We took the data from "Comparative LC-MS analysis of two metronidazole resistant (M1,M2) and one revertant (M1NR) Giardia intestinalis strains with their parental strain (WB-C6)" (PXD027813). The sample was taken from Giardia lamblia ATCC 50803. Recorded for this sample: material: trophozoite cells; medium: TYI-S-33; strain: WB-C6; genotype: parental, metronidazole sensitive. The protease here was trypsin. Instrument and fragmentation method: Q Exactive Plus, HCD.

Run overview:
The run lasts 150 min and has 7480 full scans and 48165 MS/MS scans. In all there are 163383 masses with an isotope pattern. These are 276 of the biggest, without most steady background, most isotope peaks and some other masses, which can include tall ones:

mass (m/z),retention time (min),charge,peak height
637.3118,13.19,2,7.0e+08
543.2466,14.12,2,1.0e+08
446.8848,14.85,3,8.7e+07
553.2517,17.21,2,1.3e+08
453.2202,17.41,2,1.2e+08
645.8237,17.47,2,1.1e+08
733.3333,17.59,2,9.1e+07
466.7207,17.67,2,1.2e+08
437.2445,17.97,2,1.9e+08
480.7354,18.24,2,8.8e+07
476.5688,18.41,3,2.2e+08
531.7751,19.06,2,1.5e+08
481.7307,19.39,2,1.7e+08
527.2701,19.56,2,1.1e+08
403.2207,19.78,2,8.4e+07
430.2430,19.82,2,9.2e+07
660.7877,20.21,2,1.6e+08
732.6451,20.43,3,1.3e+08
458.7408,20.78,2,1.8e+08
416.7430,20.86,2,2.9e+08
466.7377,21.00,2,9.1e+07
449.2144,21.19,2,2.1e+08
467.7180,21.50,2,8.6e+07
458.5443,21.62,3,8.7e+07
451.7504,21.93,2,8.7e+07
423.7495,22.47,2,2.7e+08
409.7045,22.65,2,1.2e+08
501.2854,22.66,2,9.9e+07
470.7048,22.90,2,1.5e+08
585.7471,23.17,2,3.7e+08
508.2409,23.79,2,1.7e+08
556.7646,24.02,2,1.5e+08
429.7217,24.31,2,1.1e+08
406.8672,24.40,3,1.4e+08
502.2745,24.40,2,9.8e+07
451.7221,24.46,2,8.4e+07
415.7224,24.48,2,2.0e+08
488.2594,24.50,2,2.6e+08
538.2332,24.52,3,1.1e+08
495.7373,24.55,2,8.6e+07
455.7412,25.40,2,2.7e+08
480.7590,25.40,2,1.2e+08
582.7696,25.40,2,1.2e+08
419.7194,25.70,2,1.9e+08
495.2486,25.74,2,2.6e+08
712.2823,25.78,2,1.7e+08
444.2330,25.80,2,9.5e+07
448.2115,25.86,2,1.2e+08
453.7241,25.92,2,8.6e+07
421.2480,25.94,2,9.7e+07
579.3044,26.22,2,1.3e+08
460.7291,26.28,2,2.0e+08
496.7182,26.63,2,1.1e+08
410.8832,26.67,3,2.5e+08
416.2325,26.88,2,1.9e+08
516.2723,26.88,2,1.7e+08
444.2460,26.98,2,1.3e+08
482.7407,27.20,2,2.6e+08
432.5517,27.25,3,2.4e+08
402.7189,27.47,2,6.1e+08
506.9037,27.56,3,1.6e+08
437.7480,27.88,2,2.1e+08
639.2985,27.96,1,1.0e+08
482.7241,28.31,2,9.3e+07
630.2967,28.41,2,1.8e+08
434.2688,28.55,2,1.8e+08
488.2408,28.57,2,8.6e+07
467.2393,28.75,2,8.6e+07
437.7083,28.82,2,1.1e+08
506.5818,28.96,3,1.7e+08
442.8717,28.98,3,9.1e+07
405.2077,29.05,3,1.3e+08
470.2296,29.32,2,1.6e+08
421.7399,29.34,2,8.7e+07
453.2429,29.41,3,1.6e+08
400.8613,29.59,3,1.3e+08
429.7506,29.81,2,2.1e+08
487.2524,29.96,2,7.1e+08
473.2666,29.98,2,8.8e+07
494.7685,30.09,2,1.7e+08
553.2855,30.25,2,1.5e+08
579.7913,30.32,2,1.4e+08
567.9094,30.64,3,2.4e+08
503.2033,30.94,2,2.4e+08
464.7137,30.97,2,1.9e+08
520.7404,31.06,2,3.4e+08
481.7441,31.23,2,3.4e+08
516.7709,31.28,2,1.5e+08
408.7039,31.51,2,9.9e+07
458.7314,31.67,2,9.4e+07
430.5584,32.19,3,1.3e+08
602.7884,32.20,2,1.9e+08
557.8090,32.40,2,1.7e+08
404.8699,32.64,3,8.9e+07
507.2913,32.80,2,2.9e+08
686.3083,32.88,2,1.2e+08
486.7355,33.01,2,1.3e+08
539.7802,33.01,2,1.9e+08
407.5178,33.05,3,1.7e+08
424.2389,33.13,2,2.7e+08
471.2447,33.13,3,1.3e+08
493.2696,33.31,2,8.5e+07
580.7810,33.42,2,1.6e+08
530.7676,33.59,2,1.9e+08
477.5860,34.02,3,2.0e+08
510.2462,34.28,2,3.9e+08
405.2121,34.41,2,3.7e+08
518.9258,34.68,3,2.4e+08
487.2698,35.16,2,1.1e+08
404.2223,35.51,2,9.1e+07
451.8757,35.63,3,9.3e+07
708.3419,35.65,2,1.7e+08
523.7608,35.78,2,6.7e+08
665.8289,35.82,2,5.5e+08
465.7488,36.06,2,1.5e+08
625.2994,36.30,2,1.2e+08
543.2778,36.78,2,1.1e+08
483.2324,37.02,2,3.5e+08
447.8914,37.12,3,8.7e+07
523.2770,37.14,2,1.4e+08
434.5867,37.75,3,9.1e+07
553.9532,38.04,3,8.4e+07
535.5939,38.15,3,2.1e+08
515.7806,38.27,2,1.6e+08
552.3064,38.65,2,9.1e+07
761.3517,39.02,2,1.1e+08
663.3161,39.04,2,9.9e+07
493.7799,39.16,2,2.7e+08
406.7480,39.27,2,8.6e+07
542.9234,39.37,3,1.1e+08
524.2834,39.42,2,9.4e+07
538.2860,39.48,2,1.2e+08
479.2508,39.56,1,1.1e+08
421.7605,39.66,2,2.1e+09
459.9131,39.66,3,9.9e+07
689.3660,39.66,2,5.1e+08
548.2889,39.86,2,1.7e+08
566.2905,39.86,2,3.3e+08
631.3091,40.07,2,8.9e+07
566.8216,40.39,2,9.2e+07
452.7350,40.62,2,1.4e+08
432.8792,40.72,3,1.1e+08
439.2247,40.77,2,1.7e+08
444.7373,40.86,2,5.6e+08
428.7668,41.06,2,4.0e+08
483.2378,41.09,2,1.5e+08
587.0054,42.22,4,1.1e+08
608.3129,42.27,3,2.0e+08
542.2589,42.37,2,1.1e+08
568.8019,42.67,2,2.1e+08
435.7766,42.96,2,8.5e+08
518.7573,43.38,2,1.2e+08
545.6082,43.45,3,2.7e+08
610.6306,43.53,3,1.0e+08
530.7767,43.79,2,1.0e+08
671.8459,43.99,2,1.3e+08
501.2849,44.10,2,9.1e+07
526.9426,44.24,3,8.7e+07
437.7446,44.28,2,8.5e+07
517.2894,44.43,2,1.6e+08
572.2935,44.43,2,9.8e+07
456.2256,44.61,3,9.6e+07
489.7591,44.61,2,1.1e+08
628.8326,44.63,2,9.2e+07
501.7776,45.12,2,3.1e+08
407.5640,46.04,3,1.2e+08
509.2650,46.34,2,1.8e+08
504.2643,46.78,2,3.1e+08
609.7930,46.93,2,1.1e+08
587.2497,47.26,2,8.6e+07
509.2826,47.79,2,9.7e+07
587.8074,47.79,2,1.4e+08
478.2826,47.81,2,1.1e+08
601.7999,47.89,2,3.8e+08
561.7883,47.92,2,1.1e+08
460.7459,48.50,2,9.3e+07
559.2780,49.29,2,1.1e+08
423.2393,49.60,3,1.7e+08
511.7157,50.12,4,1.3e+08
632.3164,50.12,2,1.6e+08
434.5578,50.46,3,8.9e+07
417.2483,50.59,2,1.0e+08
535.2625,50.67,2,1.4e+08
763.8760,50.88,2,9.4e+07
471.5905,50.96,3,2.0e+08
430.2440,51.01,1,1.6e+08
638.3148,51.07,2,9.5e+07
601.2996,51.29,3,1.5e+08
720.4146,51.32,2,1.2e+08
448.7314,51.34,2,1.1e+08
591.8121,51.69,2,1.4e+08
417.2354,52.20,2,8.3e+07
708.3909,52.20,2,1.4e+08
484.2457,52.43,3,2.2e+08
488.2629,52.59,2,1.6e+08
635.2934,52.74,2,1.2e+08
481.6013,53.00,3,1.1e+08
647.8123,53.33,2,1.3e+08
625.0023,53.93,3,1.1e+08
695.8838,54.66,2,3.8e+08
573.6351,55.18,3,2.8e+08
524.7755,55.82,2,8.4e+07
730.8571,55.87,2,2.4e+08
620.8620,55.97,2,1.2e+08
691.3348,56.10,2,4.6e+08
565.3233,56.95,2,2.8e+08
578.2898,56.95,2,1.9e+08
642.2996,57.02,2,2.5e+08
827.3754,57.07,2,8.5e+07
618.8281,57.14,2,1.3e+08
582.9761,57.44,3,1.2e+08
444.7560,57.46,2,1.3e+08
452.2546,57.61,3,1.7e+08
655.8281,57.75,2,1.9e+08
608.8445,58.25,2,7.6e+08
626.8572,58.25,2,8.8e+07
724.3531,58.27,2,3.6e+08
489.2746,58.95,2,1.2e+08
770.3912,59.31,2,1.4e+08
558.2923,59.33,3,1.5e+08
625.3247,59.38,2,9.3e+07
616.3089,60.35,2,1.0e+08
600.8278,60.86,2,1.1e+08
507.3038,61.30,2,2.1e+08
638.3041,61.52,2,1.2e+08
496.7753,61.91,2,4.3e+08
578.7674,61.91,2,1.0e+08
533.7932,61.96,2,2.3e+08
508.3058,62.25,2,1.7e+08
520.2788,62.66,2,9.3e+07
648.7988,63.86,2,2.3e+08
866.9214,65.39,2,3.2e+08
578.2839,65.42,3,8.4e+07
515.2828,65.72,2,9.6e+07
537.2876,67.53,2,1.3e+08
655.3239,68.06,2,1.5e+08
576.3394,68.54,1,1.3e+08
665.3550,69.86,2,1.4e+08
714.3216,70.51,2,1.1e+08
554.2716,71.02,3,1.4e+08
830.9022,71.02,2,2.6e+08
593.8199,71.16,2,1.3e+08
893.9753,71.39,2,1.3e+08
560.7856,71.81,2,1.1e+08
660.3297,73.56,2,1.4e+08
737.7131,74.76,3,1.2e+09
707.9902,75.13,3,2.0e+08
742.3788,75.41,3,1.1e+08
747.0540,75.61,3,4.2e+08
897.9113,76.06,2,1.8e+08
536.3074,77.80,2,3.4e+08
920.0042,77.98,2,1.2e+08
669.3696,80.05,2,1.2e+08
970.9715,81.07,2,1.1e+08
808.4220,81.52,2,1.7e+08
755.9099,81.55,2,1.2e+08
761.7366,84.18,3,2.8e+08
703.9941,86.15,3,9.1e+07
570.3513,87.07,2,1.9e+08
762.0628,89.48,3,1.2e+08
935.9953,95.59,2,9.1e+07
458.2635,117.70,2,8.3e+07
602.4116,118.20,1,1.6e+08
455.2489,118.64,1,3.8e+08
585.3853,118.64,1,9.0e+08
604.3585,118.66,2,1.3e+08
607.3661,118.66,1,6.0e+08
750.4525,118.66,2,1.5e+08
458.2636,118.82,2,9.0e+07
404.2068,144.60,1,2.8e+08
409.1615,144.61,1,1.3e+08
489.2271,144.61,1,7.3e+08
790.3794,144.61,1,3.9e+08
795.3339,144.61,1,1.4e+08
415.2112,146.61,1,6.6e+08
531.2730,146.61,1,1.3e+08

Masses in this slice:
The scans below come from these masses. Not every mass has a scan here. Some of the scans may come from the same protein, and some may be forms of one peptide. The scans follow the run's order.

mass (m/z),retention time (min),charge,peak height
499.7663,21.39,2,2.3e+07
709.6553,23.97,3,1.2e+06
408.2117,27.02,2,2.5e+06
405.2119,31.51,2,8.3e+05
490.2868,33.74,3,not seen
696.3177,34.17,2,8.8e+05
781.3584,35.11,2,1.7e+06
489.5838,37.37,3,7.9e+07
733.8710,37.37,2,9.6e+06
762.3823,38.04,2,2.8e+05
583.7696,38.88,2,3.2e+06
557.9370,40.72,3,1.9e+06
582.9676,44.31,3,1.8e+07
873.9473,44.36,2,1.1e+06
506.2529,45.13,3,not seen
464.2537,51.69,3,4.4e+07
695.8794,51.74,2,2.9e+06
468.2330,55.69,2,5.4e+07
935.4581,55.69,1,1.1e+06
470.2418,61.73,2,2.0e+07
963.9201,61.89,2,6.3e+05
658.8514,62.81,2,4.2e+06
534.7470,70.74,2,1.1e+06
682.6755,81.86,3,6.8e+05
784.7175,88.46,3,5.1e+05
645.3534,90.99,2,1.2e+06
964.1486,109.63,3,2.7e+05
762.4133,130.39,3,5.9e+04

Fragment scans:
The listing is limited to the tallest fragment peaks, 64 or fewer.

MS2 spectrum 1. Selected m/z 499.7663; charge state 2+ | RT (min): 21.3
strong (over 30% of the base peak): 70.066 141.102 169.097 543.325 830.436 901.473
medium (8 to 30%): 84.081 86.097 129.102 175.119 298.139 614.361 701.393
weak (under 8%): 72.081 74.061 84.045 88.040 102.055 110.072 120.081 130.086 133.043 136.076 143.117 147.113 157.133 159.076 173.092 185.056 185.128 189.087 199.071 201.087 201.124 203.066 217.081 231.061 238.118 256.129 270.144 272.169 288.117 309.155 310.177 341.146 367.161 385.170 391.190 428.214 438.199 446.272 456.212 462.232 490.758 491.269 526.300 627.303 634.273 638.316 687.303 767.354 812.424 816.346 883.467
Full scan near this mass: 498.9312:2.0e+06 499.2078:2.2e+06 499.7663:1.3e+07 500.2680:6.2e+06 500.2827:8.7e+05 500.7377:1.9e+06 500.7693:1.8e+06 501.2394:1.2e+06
Best hit: PAESAPGTIR [99%]
Ion assignments: 175.119 [y1], 446.272 [y4], 543.325 [y5], 272.169 [y5(2+)], 614.361 [y6], 701.393 [y7], 830.436 [y8], 901.473 [y9], 169.097 [b2], 298.139 [b3], 385.170 [b4], 456.212 [b5], 526.300 [y5-NH3], 812.424 [y8-H2O], 883.467 [y9-H2O], 367.161 [b4-H2O], 438.199 [b5-H2O], 141.102 [a2], 270.144 [a3], 428.214 [a5], 490.758 [precursor-H2O(2+)], 159.076 [SA internal], 173.092 [AE-CO internal], 189.087 [ES-CO internal], 199.071 [ES-H2O internal], 201.087 [AE internal], 217.081 [ES internal], 238.118 [SAP-H2O internal], 256.129 [SAP internal], 288.117 [AES internal], 70.066 [imm. P], 74.061 [imm. T], 84.045 [imm. E-H2O], 86.097 [imm. L/I], 102.055 [imm. E]

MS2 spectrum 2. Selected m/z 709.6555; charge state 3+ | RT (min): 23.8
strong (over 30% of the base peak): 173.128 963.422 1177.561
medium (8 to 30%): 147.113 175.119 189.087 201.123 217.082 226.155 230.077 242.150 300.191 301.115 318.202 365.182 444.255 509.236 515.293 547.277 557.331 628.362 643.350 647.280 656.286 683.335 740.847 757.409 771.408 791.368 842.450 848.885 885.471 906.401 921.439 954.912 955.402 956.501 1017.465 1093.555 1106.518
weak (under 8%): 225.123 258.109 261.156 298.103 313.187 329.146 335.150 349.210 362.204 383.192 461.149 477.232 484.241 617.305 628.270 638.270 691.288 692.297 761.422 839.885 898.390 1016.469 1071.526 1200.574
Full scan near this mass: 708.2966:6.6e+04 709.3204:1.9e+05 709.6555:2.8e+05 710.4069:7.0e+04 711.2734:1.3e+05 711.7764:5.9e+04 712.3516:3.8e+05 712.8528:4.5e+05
Best hit: SINDDTDSGQHNAQGAAPATR isolated at M+1 [99%]
Ion assignments: 175.119 [y1], 444.255 [y4], 515.293 [y5], 643.350 [y7], 771.408 [y8], 842.450 [y9], 956.501 [y10], 1093.555 [y11], 547.277 [y11(2+)], 683.335 [y14(2+)], 740.847 [y15(2+)], 791.368 [y16(2+)], 848.885 [y17(2+)], 906.401 [y18(2+)], 963.422 [y19(2+)], 201.123 [b2], 839.885 [y17-H2O(2+)], 954.912 [y19-NH3(2+)], 173.128 [a2], 189.087 [DT-CO internal], 217.082 [DT internal], 230.077 [ND internal]

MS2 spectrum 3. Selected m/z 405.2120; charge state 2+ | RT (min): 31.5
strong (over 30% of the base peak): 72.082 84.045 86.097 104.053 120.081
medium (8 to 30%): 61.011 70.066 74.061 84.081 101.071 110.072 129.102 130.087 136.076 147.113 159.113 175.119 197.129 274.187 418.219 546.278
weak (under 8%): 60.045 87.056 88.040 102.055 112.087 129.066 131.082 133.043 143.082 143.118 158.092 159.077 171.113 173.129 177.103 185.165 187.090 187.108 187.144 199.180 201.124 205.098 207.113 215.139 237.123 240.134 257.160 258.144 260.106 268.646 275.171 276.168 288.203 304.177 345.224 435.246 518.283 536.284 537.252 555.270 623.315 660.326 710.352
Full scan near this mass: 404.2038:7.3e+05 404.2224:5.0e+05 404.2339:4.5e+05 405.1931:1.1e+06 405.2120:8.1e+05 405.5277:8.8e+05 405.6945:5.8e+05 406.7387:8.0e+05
Best hit: VSSFDVR [99%]
Ion assignments: 175.119 [y1], 274.187 [y2], 536.284 [y4], 268.646 [y4(2+)], 623.315 [y5], 710.352 [y6], 187.108 [b2], 158.092 [y1-NH3], 257.160 [y2-NH3], 159.113 [a2], 60.045 [imm. S], 72.082 [imm. V], 88.040 [imm. D], 112.087 [imm. R-NH3], 120.081 [imm. F]

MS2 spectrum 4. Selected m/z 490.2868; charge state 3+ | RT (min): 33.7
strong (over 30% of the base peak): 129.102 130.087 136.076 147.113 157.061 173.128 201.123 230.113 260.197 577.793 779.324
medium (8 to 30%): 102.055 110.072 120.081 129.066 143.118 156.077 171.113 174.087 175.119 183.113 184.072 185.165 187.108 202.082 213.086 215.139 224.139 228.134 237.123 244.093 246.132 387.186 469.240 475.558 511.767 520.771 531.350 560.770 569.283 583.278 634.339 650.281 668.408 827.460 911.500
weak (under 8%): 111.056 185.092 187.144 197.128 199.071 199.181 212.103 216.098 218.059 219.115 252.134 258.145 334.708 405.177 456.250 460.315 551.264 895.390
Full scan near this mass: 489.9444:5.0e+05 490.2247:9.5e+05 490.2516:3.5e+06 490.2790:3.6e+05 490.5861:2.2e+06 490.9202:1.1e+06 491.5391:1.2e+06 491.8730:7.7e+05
Best hit: QLDKVVNNVLAQK [35%]
Ion assignments: 147.113 [y1], 911.500 [b8], 456.250 [b8(2+)], 129.102 [y1-H2O], 130.087 [y1-NH3], 258.145 [y2-NH3], 224.139 [b2-H2O]

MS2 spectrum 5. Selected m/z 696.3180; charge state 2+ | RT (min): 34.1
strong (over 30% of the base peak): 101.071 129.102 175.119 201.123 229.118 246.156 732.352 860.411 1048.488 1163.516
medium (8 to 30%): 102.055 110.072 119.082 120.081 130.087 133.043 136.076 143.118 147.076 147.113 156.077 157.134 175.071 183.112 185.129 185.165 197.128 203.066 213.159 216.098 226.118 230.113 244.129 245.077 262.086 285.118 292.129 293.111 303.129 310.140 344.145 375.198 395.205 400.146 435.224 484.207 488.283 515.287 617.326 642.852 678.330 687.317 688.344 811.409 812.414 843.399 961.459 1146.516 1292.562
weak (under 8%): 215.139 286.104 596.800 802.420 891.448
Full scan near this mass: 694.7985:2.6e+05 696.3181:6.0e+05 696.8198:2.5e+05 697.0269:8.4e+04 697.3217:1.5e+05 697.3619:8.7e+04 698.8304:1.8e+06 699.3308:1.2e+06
Best hit: VEDSTQDELEAR [99%]
Ion assignments: 175.119 [y1], 246.156 [y2], 375.198 [y3], 488.283 [y4], 617.326 [y5], 732.352 [y6], 860.411 [y7], 961.459 [y8], 1048.488 [y9], 1163.516 [y10], 1292.562 [y11], 229.118 [b2], 344.145 [b3], 201.123 [a2], 687.317 [precursor-H2O(2+)], 175.071 [DS-CO internal], 203.066 [DS internal], 230.113 [TQ internal], 245.077 [ED internal], 101.071 [imm. Q], 102.055 [imm. E]

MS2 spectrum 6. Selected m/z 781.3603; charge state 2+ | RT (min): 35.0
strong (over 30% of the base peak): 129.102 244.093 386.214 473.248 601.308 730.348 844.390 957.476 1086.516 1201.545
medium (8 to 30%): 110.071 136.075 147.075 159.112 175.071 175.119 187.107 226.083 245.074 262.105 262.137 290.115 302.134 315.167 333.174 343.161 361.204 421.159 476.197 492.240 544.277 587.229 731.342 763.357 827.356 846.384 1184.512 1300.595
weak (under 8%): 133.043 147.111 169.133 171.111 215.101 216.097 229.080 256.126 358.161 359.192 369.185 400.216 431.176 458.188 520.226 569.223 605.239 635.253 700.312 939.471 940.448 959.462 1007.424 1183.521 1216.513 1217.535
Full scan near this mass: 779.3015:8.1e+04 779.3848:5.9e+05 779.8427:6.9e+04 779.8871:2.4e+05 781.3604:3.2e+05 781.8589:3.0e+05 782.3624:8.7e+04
Best hit: SSSVDELNEGASPNR [99%]
Ion assignments: 175.119 [y1], 386.214 [y3], 473.248 [y4], 601.308 [y6], 730.348 [y7], 844.390 [y8], 957.476 [y9], 1086.516 [y10], 1201.545 [y11], 175.071 [b2], 262.105 [b3], 476.197 [b5], 605.239 [b6], 369.185 [y3-NH3], 827.356 [y8-NH3], 939.471 [y9-H2O], 940.448 [y9-NH3], 1184.512 [y11-NH3], 244.093 [b3-H2O], 343.161 [b4-H2O], 458.188 [b5-H2O], 587.229 [b6-H2O], 700.312 [b7-H2O], 147.075 [a2], 159.112 [SV-CO internal], 187.107 [SV internal], 215.101 [VD internal], 216.097 [GAS internal], 302.134 [SVD internal], 358.161 [DEL internal], 431.176 [SVDE internal]

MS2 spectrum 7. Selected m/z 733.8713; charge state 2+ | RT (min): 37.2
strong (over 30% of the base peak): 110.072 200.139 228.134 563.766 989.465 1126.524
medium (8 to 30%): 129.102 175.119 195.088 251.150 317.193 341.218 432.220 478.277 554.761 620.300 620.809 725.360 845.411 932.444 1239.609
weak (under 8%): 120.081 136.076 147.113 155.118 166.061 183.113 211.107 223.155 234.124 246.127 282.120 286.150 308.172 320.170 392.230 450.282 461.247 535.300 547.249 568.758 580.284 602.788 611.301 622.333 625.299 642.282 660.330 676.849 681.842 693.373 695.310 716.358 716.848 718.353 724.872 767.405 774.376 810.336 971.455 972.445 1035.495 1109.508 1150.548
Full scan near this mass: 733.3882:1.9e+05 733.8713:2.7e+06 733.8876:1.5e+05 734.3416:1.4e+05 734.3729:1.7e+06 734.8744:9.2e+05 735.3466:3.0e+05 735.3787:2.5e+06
Best hit: NIIHGSANLDDAAR [99%]
Ion assignments: 175.119 [y1], 317.193 [y3], 432.220 [y4], 547.249 [y5], 660.330 [y6], 774.376 [y7], 845.411 [y8], 932.444 [y9], 989.465 [y10], 1126.524 [y11], 563.766 [y11(2+)], 1239.609 [y12], 676.849 [y13(2+)], 228.134 [b2], 341.218 [b3], 478.277 [b4], 535.300 [b5], 622.333 [b6], 693.373 [b7], 1150.548 [b11], 611.301 [b12(2+)], 971.455 [y10-H2O], 972.445 [y10-NH3], 554.761 [y11-H2O(2+)], 211.107 [b2-NH3], 461.247 [b4-NH3], 602.788 [b12-NH3(2+)], 200.139 [a2], 450.282 [a4], 724.872 [precursor-H2O(2+)], 725.360 [precursor-NH3(2+)], 195.088 [HG internal], 223.155 [IH-CO internal], 251.150 [IH internal], 282.120 [HGS internal], 308.172 [IHG internal], 110.072 [imm. H]

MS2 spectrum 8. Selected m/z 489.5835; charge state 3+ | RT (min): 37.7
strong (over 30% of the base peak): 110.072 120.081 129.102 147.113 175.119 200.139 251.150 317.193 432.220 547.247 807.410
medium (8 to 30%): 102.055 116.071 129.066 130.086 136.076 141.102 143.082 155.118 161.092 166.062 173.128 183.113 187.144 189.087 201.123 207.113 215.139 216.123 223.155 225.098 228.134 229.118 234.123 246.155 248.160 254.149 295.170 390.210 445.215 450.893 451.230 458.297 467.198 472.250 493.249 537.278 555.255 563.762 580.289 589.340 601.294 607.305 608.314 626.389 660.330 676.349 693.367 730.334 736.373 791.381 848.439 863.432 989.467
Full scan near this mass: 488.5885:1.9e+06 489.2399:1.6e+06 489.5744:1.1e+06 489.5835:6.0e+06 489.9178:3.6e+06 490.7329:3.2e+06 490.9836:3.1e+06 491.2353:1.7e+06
Same neutral mass as scan 7, at another charge and at about the same time. Shared peaks include scan 7's b7, y1, y3, y4, y5, y6, y10 and y11(2+).
Best hit: NIIHGSANLDDAAR [99%]
Ion assignments: 175.119 [y1], 246.155 [y2], 317.193 [y3], 432.220 [y4], 547.247 [y5], 660.330 [y6], 989.467 [y10], 563.762 [y11(2+)], 228.134 [b2], 693.367 [b7], 807.410 [b8], 555.255 [y11-NH3(2+)], 200.139 [a2], 143.082 [AA internal], 201.123 [LD-CO internal], 223.155 [IH-CO internal], 229.118 [LD internal], 251.150 [IH internal], 110.072 [imm. H]

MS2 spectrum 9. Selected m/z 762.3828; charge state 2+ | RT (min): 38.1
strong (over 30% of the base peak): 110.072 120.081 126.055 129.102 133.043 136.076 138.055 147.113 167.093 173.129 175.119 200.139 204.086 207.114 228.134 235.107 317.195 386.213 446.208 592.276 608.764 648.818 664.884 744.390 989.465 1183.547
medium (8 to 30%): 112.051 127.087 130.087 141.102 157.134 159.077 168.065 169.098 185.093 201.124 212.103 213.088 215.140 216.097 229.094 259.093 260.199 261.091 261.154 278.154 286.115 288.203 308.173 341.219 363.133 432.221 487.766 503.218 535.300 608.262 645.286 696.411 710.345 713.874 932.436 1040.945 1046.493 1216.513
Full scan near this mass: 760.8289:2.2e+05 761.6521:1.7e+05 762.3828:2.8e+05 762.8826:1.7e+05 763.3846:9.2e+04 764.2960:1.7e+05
Relative to scan 8, the neutral mass is about 57.02 Da heavier. The peaks in common include scan 8's b2, y1, y3, y4 and y10. Shifted by that mass, divided by the ion's charge: that scan's y11(2+) to 592.276.
Best hit: NIIH(cam)GSANLDDAAR [55%]; NIIHGSANLD(cam)DAAR [15%]
Ion assignments (best match): 175.119 [y1], 317.195 [y3], 432.221 [y4], 932.436 [y9], 989.465 [y10], 1183.547 [y11], 592.276 [y11(2+)], 648.818 [y12(2+)], 228.134 [b2], 341.219 [b3], 535.300 [b4], 200.139 [a2], 216.097 [GSA internal], 110.072 [imm. H]

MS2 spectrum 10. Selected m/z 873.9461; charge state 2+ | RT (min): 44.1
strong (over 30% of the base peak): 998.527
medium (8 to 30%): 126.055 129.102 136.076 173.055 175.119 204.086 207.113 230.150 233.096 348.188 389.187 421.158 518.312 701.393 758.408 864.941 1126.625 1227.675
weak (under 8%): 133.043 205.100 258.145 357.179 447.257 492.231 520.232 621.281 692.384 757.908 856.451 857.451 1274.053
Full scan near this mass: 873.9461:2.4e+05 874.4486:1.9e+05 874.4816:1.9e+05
Best hit: TMMGVTKPAESAPGTIR [99%]
Ion assignments: 175.119 [y1], 701.393 [y7], 998.527 [y10], 1126.625 [y11], 1227.675 [y12], 692.384 [y14(2+)], 757.908 [y15(2+)], 233.096 [b2], 421.158 [b4], 520.232 [b5], 621.281 [b6], 205.100 [a2], 492.231 [a5], 864.941 [precursor-H2O(2+)], 230.150 [TK internal], 258.145 [GVT internal], 389.187 [MGVT internal], 758.408 [y15(2+) M+1]

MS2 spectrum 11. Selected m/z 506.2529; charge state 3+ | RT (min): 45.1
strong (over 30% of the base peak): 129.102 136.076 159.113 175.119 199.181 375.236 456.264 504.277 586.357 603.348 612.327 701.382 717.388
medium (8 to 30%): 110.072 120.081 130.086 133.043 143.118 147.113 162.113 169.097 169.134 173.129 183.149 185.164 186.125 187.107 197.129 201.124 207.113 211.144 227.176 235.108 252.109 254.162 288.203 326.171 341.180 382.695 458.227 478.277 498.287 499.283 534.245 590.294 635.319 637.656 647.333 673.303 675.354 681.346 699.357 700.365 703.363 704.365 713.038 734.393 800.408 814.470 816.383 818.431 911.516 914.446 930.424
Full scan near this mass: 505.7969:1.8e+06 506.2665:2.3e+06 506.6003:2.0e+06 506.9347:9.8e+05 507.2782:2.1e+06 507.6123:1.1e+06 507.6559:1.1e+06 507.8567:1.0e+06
Best hit: LPIGC(cam)ASDRGEVDK [45%]
Ion assignments: 147.113 [y1], 703.363 [y6], 211.144 [b2], 612.327 [b6], 699.357 [b7], 129.102 [y1-H2O], 130.086 [y1-NH3], 681.346 [b7-H2O], 183.149 [a2], 133.043 [imm. C(cam)]
Looks chimeric with: RPPFNSTNVESLR [z=3] - 175.119 [y1], 254.162 [b2], 288.203 [y2], 375.236 [y3], 498.287 [b4], 504.277 [y4], 603.348 [y5], 717.388 [y6], 800.408 [b7], 914.446 [b8]

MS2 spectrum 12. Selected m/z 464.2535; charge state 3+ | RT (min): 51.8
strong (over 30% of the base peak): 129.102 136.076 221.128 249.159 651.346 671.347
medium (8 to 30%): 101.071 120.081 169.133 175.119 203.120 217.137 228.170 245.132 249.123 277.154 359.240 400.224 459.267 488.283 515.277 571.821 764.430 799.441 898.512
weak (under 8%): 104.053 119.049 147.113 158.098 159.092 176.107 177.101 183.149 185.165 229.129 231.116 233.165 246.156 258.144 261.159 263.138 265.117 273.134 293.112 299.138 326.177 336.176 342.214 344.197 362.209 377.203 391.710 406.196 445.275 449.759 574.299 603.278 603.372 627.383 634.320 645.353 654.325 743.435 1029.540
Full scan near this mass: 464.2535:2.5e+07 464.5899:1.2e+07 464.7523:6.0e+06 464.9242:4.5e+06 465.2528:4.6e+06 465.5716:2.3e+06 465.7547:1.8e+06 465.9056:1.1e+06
Best hit: TFLMVKPDGVQR [99%]
Ion assignments: 175.119 [y1], 459.267 [y4], 574.299 [y5], 671.347 [y6], 336.176 [y6(2+)], 799.441 [y7], 400.224 [y7(2+)], 898.512 [y8], 449.759 [y8(2+)], 1029.540 [y9], 515.277 [y9(2+)], 571.821 [y10(2+)], 645.353 [y11(2+)], 249.123 [b2], 362.209 [b3], 654.325 [y6-NH3], 391.710 [y7-NH3(2+)], 344.197 [b3-H2O], 221.128 [a2], 203.120 [MV-CO internal], 217.137 [LM-CO internal], 228.170 [VK internal], 231.116 [MV internal], 233.165 [FL-CO internal], 245.132 [LM internal], 261.159 [FL internal], 101.071 [imm. Q], 104.053 [imm. M], 120.081 [imm. F]

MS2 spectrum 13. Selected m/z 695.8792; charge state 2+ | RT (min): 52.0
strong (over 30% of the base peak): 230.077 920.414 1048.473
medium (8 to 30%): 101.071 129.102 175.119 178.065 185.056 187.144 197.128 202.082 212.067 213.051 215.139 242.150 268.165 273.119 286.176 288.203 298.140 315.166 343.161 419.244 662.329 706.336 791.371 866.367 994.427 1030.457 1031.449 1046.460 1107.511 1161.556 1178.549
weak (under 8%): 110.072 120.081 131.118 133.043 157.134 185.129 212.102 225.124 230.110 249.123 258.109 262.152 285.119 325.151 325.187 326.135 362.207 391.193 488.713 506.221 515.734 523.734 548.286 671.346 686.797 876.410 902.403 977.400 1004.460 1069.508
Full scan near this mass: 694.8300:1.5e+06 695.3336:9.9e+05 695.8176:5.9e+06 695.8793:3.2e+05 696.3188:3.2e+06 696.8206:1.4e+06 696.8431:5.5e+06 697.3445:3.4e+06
The same neutral mass as scan 12, in a different charge state and at about the same time. Recurring here: that scan's b2, b3, y1 and y6.
Best hit: TFLMVKPDGVQR [90%]
Ion assignments: 175.119 [y1], 671.346 [y6], 249.123 [b2], 362.207 [b3], 101.071 [imm. Q], 120.081 [imm. F]

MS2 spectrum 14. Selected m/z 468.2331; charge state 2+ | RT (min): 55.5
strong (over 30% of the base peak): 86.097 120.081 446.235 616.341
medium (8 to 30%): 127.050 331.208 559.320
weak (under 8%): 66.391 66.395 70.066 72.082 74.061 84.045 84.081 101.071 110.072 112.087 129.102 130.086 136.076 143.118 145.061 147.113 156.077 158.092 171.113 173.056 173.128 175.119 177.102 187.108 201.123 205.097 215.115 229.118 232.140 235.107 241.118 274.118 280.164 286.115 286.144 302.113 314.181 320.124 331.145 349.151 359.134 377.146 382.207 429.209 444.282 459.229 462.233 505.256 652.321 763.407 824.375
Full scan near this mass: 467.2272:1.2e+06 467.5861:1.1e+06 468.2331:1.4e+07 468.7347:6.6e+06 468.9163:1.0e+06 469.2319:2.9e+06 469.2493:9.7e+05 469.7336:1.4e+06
Best hit: GDFGIDVGR [99%]
Ion assignments: 175.119 [y1], 232.140 [y2], 331.208 [y3], 446.235 [y4], 559.320 [y5], 280.164 [y5(2+)], 616.341 [y6], 763.407 [y7], 382.207 [y7(2+)], 173.056 [b2], 320.124 [b3], 377.146 [b4], 158.092 [y1-NH3], 215.115 [y2-NH3], 314.181 [y3-NH3], 429.209 [y4-NH3], 302.113 [b3-H2O], 359.134 [b4-H2O], 145.061 [a2], 349.151 [a4], 459.229 [precursor-H2O(2+)], 143.118 [GI-CO internal], 171.113 [GI internal], 177.102 [FG-CO internal], 201.123 [ID-CO internal], 205.097 [FG internal], 229.118 [ID internal], 72.082 [imm. V], 86.097 [imm. L/I], 112.087 [imm. R-NH3], 120.081 [imm. F]

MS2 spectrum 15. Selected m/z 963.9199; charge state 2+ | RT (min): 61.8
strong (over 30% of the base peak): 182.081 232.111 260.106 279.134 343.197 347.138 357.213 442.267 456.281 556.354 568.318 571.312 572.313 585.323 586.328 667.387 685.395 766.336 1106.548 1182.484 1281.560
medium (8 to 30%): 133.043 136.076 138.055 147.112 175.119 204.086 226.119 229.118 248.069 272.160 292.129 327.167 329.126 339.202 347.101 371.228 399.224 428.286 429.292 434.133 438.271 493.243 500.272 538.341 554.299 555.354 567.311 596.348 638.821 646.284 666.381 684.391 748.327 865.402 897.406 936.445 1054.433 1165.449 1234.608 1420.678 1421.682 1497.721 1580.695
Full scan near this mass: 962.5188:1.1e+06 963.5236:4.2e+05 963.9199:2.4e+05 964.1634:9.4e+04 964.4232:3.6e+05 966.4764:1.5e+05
Best hit: VSC(cam)ADLVQDEEQYNEK [90%]
Ion assignments: 147.112 [y1], 1054.433 [y8], 1182.484 [y9], 1281.560 [y10], 1580.695 [y13], 347.138 [b3], 646.284 [b6], 1165.449 [y9-NH3], 329.126 [b3-H2O], 133.043 [imm. C(cam)], 136.076 [imm. Y]

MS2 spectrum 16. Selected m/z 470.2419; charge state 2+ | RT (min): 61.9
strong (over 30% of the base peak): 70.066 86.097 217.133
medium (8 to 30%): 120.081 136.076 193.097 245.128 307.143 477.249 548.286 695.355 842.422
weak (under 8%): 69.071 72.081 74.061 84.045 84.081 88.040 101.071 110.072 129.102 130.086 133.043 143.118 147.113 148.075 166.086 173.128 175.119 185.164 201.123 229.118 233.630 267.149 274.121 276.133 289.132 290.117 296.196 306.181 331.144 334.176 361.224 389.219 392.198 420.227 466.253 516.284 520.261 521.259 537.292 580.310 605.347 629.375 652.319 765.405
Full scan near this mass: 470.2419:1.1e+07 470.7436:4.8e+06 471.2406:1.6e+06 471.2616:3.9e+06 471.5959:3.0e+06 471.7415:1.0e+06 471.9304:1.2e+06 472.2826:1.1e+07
Best hit: PFFAGLC(cam)K [99%]
Ion assignments: 147.113 [y1], 307.143 [y2], 420.227 [y3], 477.249 [y4], 548.286 [y5], 695.355 [y6], 842.422 [y7], 245.128 [b2], 392.198 [b3], 129.102 [y1-H2O], 130.086 [y1-NH3], 289.132 [y2-H2O], 290.117 [y2-NH3], 217.133 [a2], 274.121 [LC(cam) internal], 276.133 [FAG internal], 331.144 [GLC(cam) internal], 389.219 [FAGL internal], 70.066 [imm. P], 84.081 [imm. K-NH3], 86.097 [imm. L/I], 120.081 [imm. F], 133.043 [imm. C(cam)]

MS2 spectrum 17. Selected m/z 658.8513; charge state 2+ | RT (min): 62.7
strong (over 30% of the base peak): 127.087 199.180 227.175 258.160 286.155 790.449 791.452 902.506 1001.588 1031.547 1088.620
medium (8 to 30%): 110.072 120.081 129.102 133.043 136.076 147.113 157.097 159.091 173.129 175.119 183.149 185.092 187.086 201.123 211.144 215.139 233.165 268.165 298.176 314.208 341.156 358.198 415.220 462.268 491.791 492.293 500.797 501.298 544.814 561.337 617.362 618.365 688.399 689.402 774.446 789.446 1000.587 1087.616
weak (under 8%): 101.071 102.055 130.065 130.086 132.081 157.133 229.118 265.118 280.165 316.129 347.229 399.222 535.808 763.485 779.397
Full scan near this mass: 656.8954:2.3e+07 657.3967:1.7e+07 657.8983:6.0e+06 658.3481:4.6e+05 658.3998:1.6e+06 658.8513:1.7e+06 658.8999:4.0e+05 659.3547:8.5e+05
Best hit: VWEGANVVSISR [99%]
Ion assignments: 175.119 [y1], 462.268 [y4], 561.337 [y5], 774.446 [y7], 902.506 [y9], 1031.547 [y10], 286.155 [b2], 258.160 [a2], 102.055 [imm. E], 159.091 [imm. W]

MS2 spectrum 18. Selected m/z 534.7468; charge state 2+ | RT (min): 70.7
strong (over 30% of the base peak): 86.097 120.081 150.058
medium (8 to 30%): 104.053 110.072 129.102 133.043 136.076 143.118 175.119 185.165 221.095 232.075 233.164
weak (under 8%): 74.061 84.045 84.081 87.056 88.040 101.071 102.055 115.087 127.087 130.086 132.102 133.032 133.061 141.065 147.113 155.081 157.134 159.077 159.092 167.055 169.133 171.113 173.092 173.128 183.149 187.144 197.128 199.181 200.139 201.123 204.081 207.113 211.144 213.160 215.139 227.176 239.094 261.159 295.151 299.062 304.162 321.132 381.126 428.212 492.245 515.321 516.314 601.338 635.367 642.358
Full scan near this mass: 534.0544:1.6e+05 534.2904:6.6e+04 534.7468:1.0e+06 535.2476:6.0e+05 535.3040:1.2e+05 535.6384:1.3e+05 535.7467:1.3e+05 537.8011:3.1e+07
Best hit: FLSSGPVC(cam)AM [99%]
Ion assignments: 150.058 [y1], 221.095 [y2], 381.126 [y3], 261.159 [b2], 492.245 [b5], 233.164 [a2], 127.087 [GP-CO internal], 155.081 [GP internal], 169.133 [PV-CO internal], 173.128 [LS-CO internal], 197.128 [PV internal], 201.123 [LS internal], 204.081 [C(cam)A-CO internal], 232.075 [C(cam)A internal], 86.097 [imm. L/I], 104.053 [imm. M], 120.081 [imm. F], 133.043 [imm. C(cam)]

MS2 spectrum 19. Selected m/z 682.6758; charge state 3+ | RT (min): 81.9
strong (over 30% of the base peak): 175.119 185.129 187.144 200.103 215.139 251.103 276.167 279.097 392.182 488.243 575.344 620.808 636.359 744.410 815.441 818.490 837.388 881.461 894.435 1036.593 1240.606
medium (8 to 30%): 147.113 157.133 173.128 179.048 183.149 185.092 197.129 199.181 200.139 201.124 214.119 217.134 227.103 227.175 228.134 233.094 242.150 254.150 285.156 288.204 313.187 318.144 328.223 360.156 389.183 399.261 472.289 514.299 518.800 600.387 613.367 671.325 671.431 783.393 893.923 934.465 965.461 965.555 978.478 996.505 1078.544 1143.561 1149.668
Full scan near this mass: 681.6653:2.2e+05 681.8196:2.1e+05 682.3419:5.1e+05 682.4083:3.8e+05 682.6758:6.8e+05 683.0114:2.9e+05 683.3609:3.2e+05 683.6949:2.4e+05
Best hit: DYLAQLTPFDGSTPNHLR isolated at M+1 [99%]
Ion assignments: 175.119 [y1], 288.204 [y2], 636.359 [y5], 881.461 [y8], 1143.561 [y10], 1240.606 [y11], 620.808 [y11(2+)], 671.325 [y12(2+)], 279.097 [b2], 392.182 [b3], 978.478 [y9-H2O], 783.393 [y14-NH3(2+)], 251.103 [a2], 313.187 [LAQ internal], 360.156 [PFD internal]

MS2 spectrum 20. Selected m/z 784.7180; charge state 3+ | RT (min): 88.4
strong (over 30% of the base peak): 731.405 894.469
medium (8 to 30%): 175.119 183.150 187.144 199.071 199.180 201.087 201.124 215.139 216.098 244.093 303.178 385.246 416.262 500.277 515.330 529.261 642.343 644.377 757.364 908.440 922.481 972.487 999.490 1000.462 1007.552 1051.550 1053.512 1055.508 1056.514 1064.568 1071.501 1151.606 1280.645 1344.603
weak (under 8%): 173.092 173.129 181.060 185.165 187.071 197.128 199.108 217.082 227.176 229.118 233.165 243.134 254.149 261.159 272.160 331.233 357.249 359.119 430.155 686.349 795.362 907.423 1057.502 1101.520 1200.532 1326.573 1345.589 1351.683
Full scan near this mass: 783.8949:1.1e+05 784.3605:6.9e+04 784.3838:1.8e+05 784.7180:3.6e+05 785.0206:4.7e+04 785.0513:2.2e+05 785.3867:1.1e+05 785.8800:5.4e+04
Best hit: ITGIDAADQDAESGLYSEVLQR isolated at M+1 [99%]
Ion assignments: 175.119 [y1], 303.178 [y2], 416.262 [y3], 515.330 [y4], 644.377 [y5], 731.405 [y6], 894.469 [y7], 1007.552 [y8], 1064.568 [y9], 1151.606 [y10], 1280.645 [y11], 1351.683 [y12], 215.139 [b2], 272.160 [b3], 385.246 [b4], 500.277 [b5], 642.343 [b7], 757.364 [b8], 1000.462 [b10], 1071.501 [b11], 1200.532 [b12], 1344.603 [b14], 197.128 [b2-H2O], 254.149 [b3-H2O], 1326.573 [b14-H2O], 187.144 [a2], 357.249 [a4], 173.092 [AE-CO internal], 187.071 [DA internal], 199.071 [ES-H2O internal], 201.087 [AE internal], 201.124 [ID-CO internal], 216.098 [DQ-CO internal], 217.082 [ES internal], 229.118 [ID internal], 244.093 [DQ internal], 359.119 [DQD internal], 430.155 [ADQD internal]

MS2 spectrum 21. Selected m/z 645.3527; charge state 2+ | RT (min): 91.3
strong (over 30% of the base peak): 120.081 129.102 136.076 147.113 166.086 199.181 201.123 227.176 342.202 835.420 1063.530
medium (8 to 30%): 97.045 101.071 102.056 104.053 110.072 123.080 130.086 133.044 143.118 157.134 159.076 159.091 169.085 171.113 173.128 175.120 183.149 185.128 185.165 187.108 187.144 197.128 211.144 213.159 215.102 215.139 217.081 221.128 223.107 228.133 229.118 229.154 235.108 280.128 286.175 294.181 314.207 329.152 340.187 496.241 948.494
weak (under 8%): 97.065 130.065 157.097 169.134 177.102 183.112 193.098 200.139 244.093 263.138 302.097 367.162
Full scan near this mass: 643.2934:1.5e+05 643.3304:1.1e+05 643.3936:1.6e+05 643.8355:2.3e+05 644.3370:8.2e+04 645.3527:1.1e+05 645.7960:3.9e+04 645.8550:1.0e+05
Best hit: LLDLPLESDFK [90%]
Ion assignments: 147.113 [y1], 294.181 [y2], 496.241 [y4], 835.420 [y7], 1063.530 [y9], 227.176 [b2], 342.202 [b3], 129.102 [y1-H2O], 130.086 [y1-NH3], 199.181 [a2], 314.207 [a3], 340.187 [PLE internal], 102.056 [imm. E], 120.081 [imm. F]

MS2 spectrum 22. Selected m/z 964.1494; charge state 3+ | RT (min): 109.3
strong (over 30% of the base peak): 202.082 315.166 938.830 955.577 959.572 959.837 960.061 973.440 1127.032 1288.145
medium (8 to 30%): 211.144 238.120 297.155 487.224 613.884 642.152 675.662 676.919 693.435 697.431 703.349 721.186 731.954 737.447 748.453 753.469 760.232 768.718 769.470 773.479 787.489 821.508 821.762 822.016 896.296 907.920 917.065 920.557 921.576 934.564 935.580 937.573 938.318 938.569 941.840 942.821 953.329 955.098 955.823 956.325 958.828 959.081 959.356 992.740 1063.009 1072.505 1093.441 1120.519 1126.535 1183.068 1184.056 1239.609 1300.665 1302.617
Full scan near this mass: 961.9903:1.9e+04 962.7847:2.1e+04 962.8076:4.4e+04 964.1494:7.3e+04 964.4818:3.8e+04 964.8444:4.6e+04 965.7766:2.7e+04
Best hit: NSLPLLELAEETAHAEVVPEVESC(cam)PR isolated at M+1 [90%]
Ion assignments: 973.440 [y8], 487.224 [y8(2+)], 1072.505 [y9], 1126.535 [y20(2+)], 1183.068 [y21(2+)], 1239.609 [y22(2+)], 1288.145 [y23(2+)], 202.082 [b2], 315.166 [b3], 297.155 [b3-H2O], 1127.032 [y20(2+) M+1]

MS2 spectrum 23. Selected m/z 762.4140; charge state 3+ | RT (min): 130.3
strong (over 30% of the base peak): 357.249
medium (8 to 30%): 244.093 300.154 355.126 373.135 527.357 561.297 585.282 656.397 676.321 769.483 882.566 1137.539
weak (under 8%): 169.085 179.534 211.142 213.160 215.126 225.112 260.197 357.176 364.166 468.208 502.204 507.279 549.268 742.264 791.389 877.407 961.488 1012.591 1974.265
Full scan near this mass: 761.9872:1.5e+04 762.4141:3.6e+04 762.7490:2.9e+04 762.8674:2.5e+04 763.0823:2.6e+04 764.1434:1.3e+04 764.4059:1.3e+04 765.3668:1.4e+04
Best hit: ENEIVLLQDGYELLEGIPLK [90%]
Ion assignments: 260.197 [y2], 357.249 [y3], 527.357 [y5], 656.397 [y6], 769.483 [y7], 882.566 [y8], 244.093 [b2], 373.135 [b3], 585.282 [b5], 355.126 [b3-H2O], 468.208 [b4-H2O], 211.142 [IP internal], 213.160 [IV internal], 300.154 [LEG internal], 357.176 [NEI internal]

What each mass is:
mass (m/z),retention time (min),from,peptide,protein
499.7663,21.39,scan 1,PAESAPGTIR,nucleoside-diphosphate kinase (A8BMG9)
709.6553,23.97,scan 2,SINDDTDSGQHNAQGAAPATR isolated at M+1,Uncharacterized protein (A8BJ86)
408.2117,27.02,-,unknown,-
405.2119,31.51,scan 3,VSSFDVR,Uncharacterized protein (A8BJ86)
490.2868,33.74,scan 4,QLDKVVNNVLAQK (only a guess),"Phosphatidylinositol-4-phosphate 5-kinase (A0A644F2R2), if the peptide is right"
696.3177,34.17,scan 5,VEDSTQDELEAR,Uncharacterized protein (A8BY06)
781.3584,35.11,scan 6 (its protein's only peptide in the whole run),SSSVDELNEGASPNR,Uncharacterized protein (A8BIY9) (rests on one peptide)
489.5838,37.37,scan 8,NIIHGSANLDDAAR,nucleoside-diphosphate kinase (A8BMG9)
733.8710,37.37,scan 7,NIIHGSANLDDAAR,nucleoside-diphosphate kinase (A8BMG9)
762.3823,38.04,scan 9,NIIH(cam)GSANLDDAAR (uncertain),"nucleoside-diphosphate kinase (A8BMG9), if the peptide is right"
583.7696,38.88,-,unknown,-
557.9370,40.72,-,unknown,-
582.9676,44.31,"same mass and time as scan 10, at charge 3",TMMGVTKPAESAPGTIR,nucleoside-diphosphate kinase (A8BMG9)
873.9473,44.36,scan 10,TMMGVTKPAESAPGTIR,nucleoside-diphosphate kinase (A8BMG9)
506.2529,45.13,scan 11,LPIGC(cam)ASDRGEVDK (only a guess),"Phosphatidylinositol-4-phosphate 5-kinase (A0A644F2R2), if the peptide is right"
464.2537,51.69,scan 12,TFLMVKPDGVQR,nucleoside-diphosphate kinase (A8BMG9)
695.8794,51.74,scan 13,TFLMVKPDGVQR,nucleoside-diphosphate kinase (A8BMG9)
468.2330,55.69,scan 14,GDFGIDVGR,nucleoside-diphosphate kinase (A8BMG9)
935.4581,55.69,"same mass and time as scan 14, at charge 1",GDFGIDVGR,nucleoside-diphosphate kinase (A8BMG9)
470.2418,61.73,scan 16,PFFAGLC(cam)K,nucleoside-diphosphate kinase (A8BMG9)
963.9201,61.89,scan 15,VSC(cam)ADLVQDEEQYNEK,Uncharacterized protein (A8BY06)
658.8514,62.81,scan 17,VWEGANVVSISR,nucleoside-diphosphate kinase (A8BMG9)
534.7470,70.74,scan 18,FLSSGPVC(cam)AM,nucleoside-diphosphate kinase (A8BMG9)
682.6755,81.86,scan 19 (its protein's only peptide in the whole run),DYLAQLTPFDGSTPNHLR isolated at M+1,Uncharacterized protein (A8BIY9) (rests on one peptide)
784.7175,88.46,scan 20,ITGIDAADQDAESGLYSEVLQR isolated at M+1,Phosphatidylinositol-4-phosphate 5-kinase (A0A644F2R2)
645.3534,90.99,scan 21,LLDLPLESDFK,Phosphatidylinositol-4-phosphate 5-kinase (A0A644F2R2)
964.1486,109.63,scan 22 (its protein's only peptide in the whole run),NSLPLLELAEETAHAEVVPEVESC(cam)PR isolated at M+1,Uncharacterized protein (A8BIY9) (rests on one peptide)
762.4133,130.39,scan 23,ENEIVLLQDGYELLEGIPLK,Uncharacterized protein (A8BJ86)

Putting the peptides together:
- Scans 1, 7, 8, 10, 12, 13, 14, 16, 17 and 18: 8 peptides of nucleoside-diphosphate kinase (GL50803_0011301, A8BMG9). These scans cover residues 6-17 and 58-127 of its 151 residues. Scan 9 may belong here too.
- Scans 2, 3 and 23: 3 peptides of Uncharacterized protein (GL50803_006422, A8BJ86). These scans cover residues 159-165, 324-343 and 438-458 of its 864 residues.
- Scans 5 and 15: 2 peptides of Uncharacterized protein (GL50803_0016085, A8BY06). These scans cover residues 217-232 and 334-345 of its 541 residues.
- Scans 6, 19 and 22: 3 peptides of Uncharacterized protein (GL50803_0016550, A8BIY9). These scans cover residues 177-191 and 268-311 of its 342 residues.
- Scans 20 and 21: 2 peptides of Phosphatidylinositol-4-phosphate 5-kinase (GL50803_0013606, A0A644F2R2). These scans cover residues 405-426 and 520-530 of its 555 residues. Scans 4 and 11 may belong here too.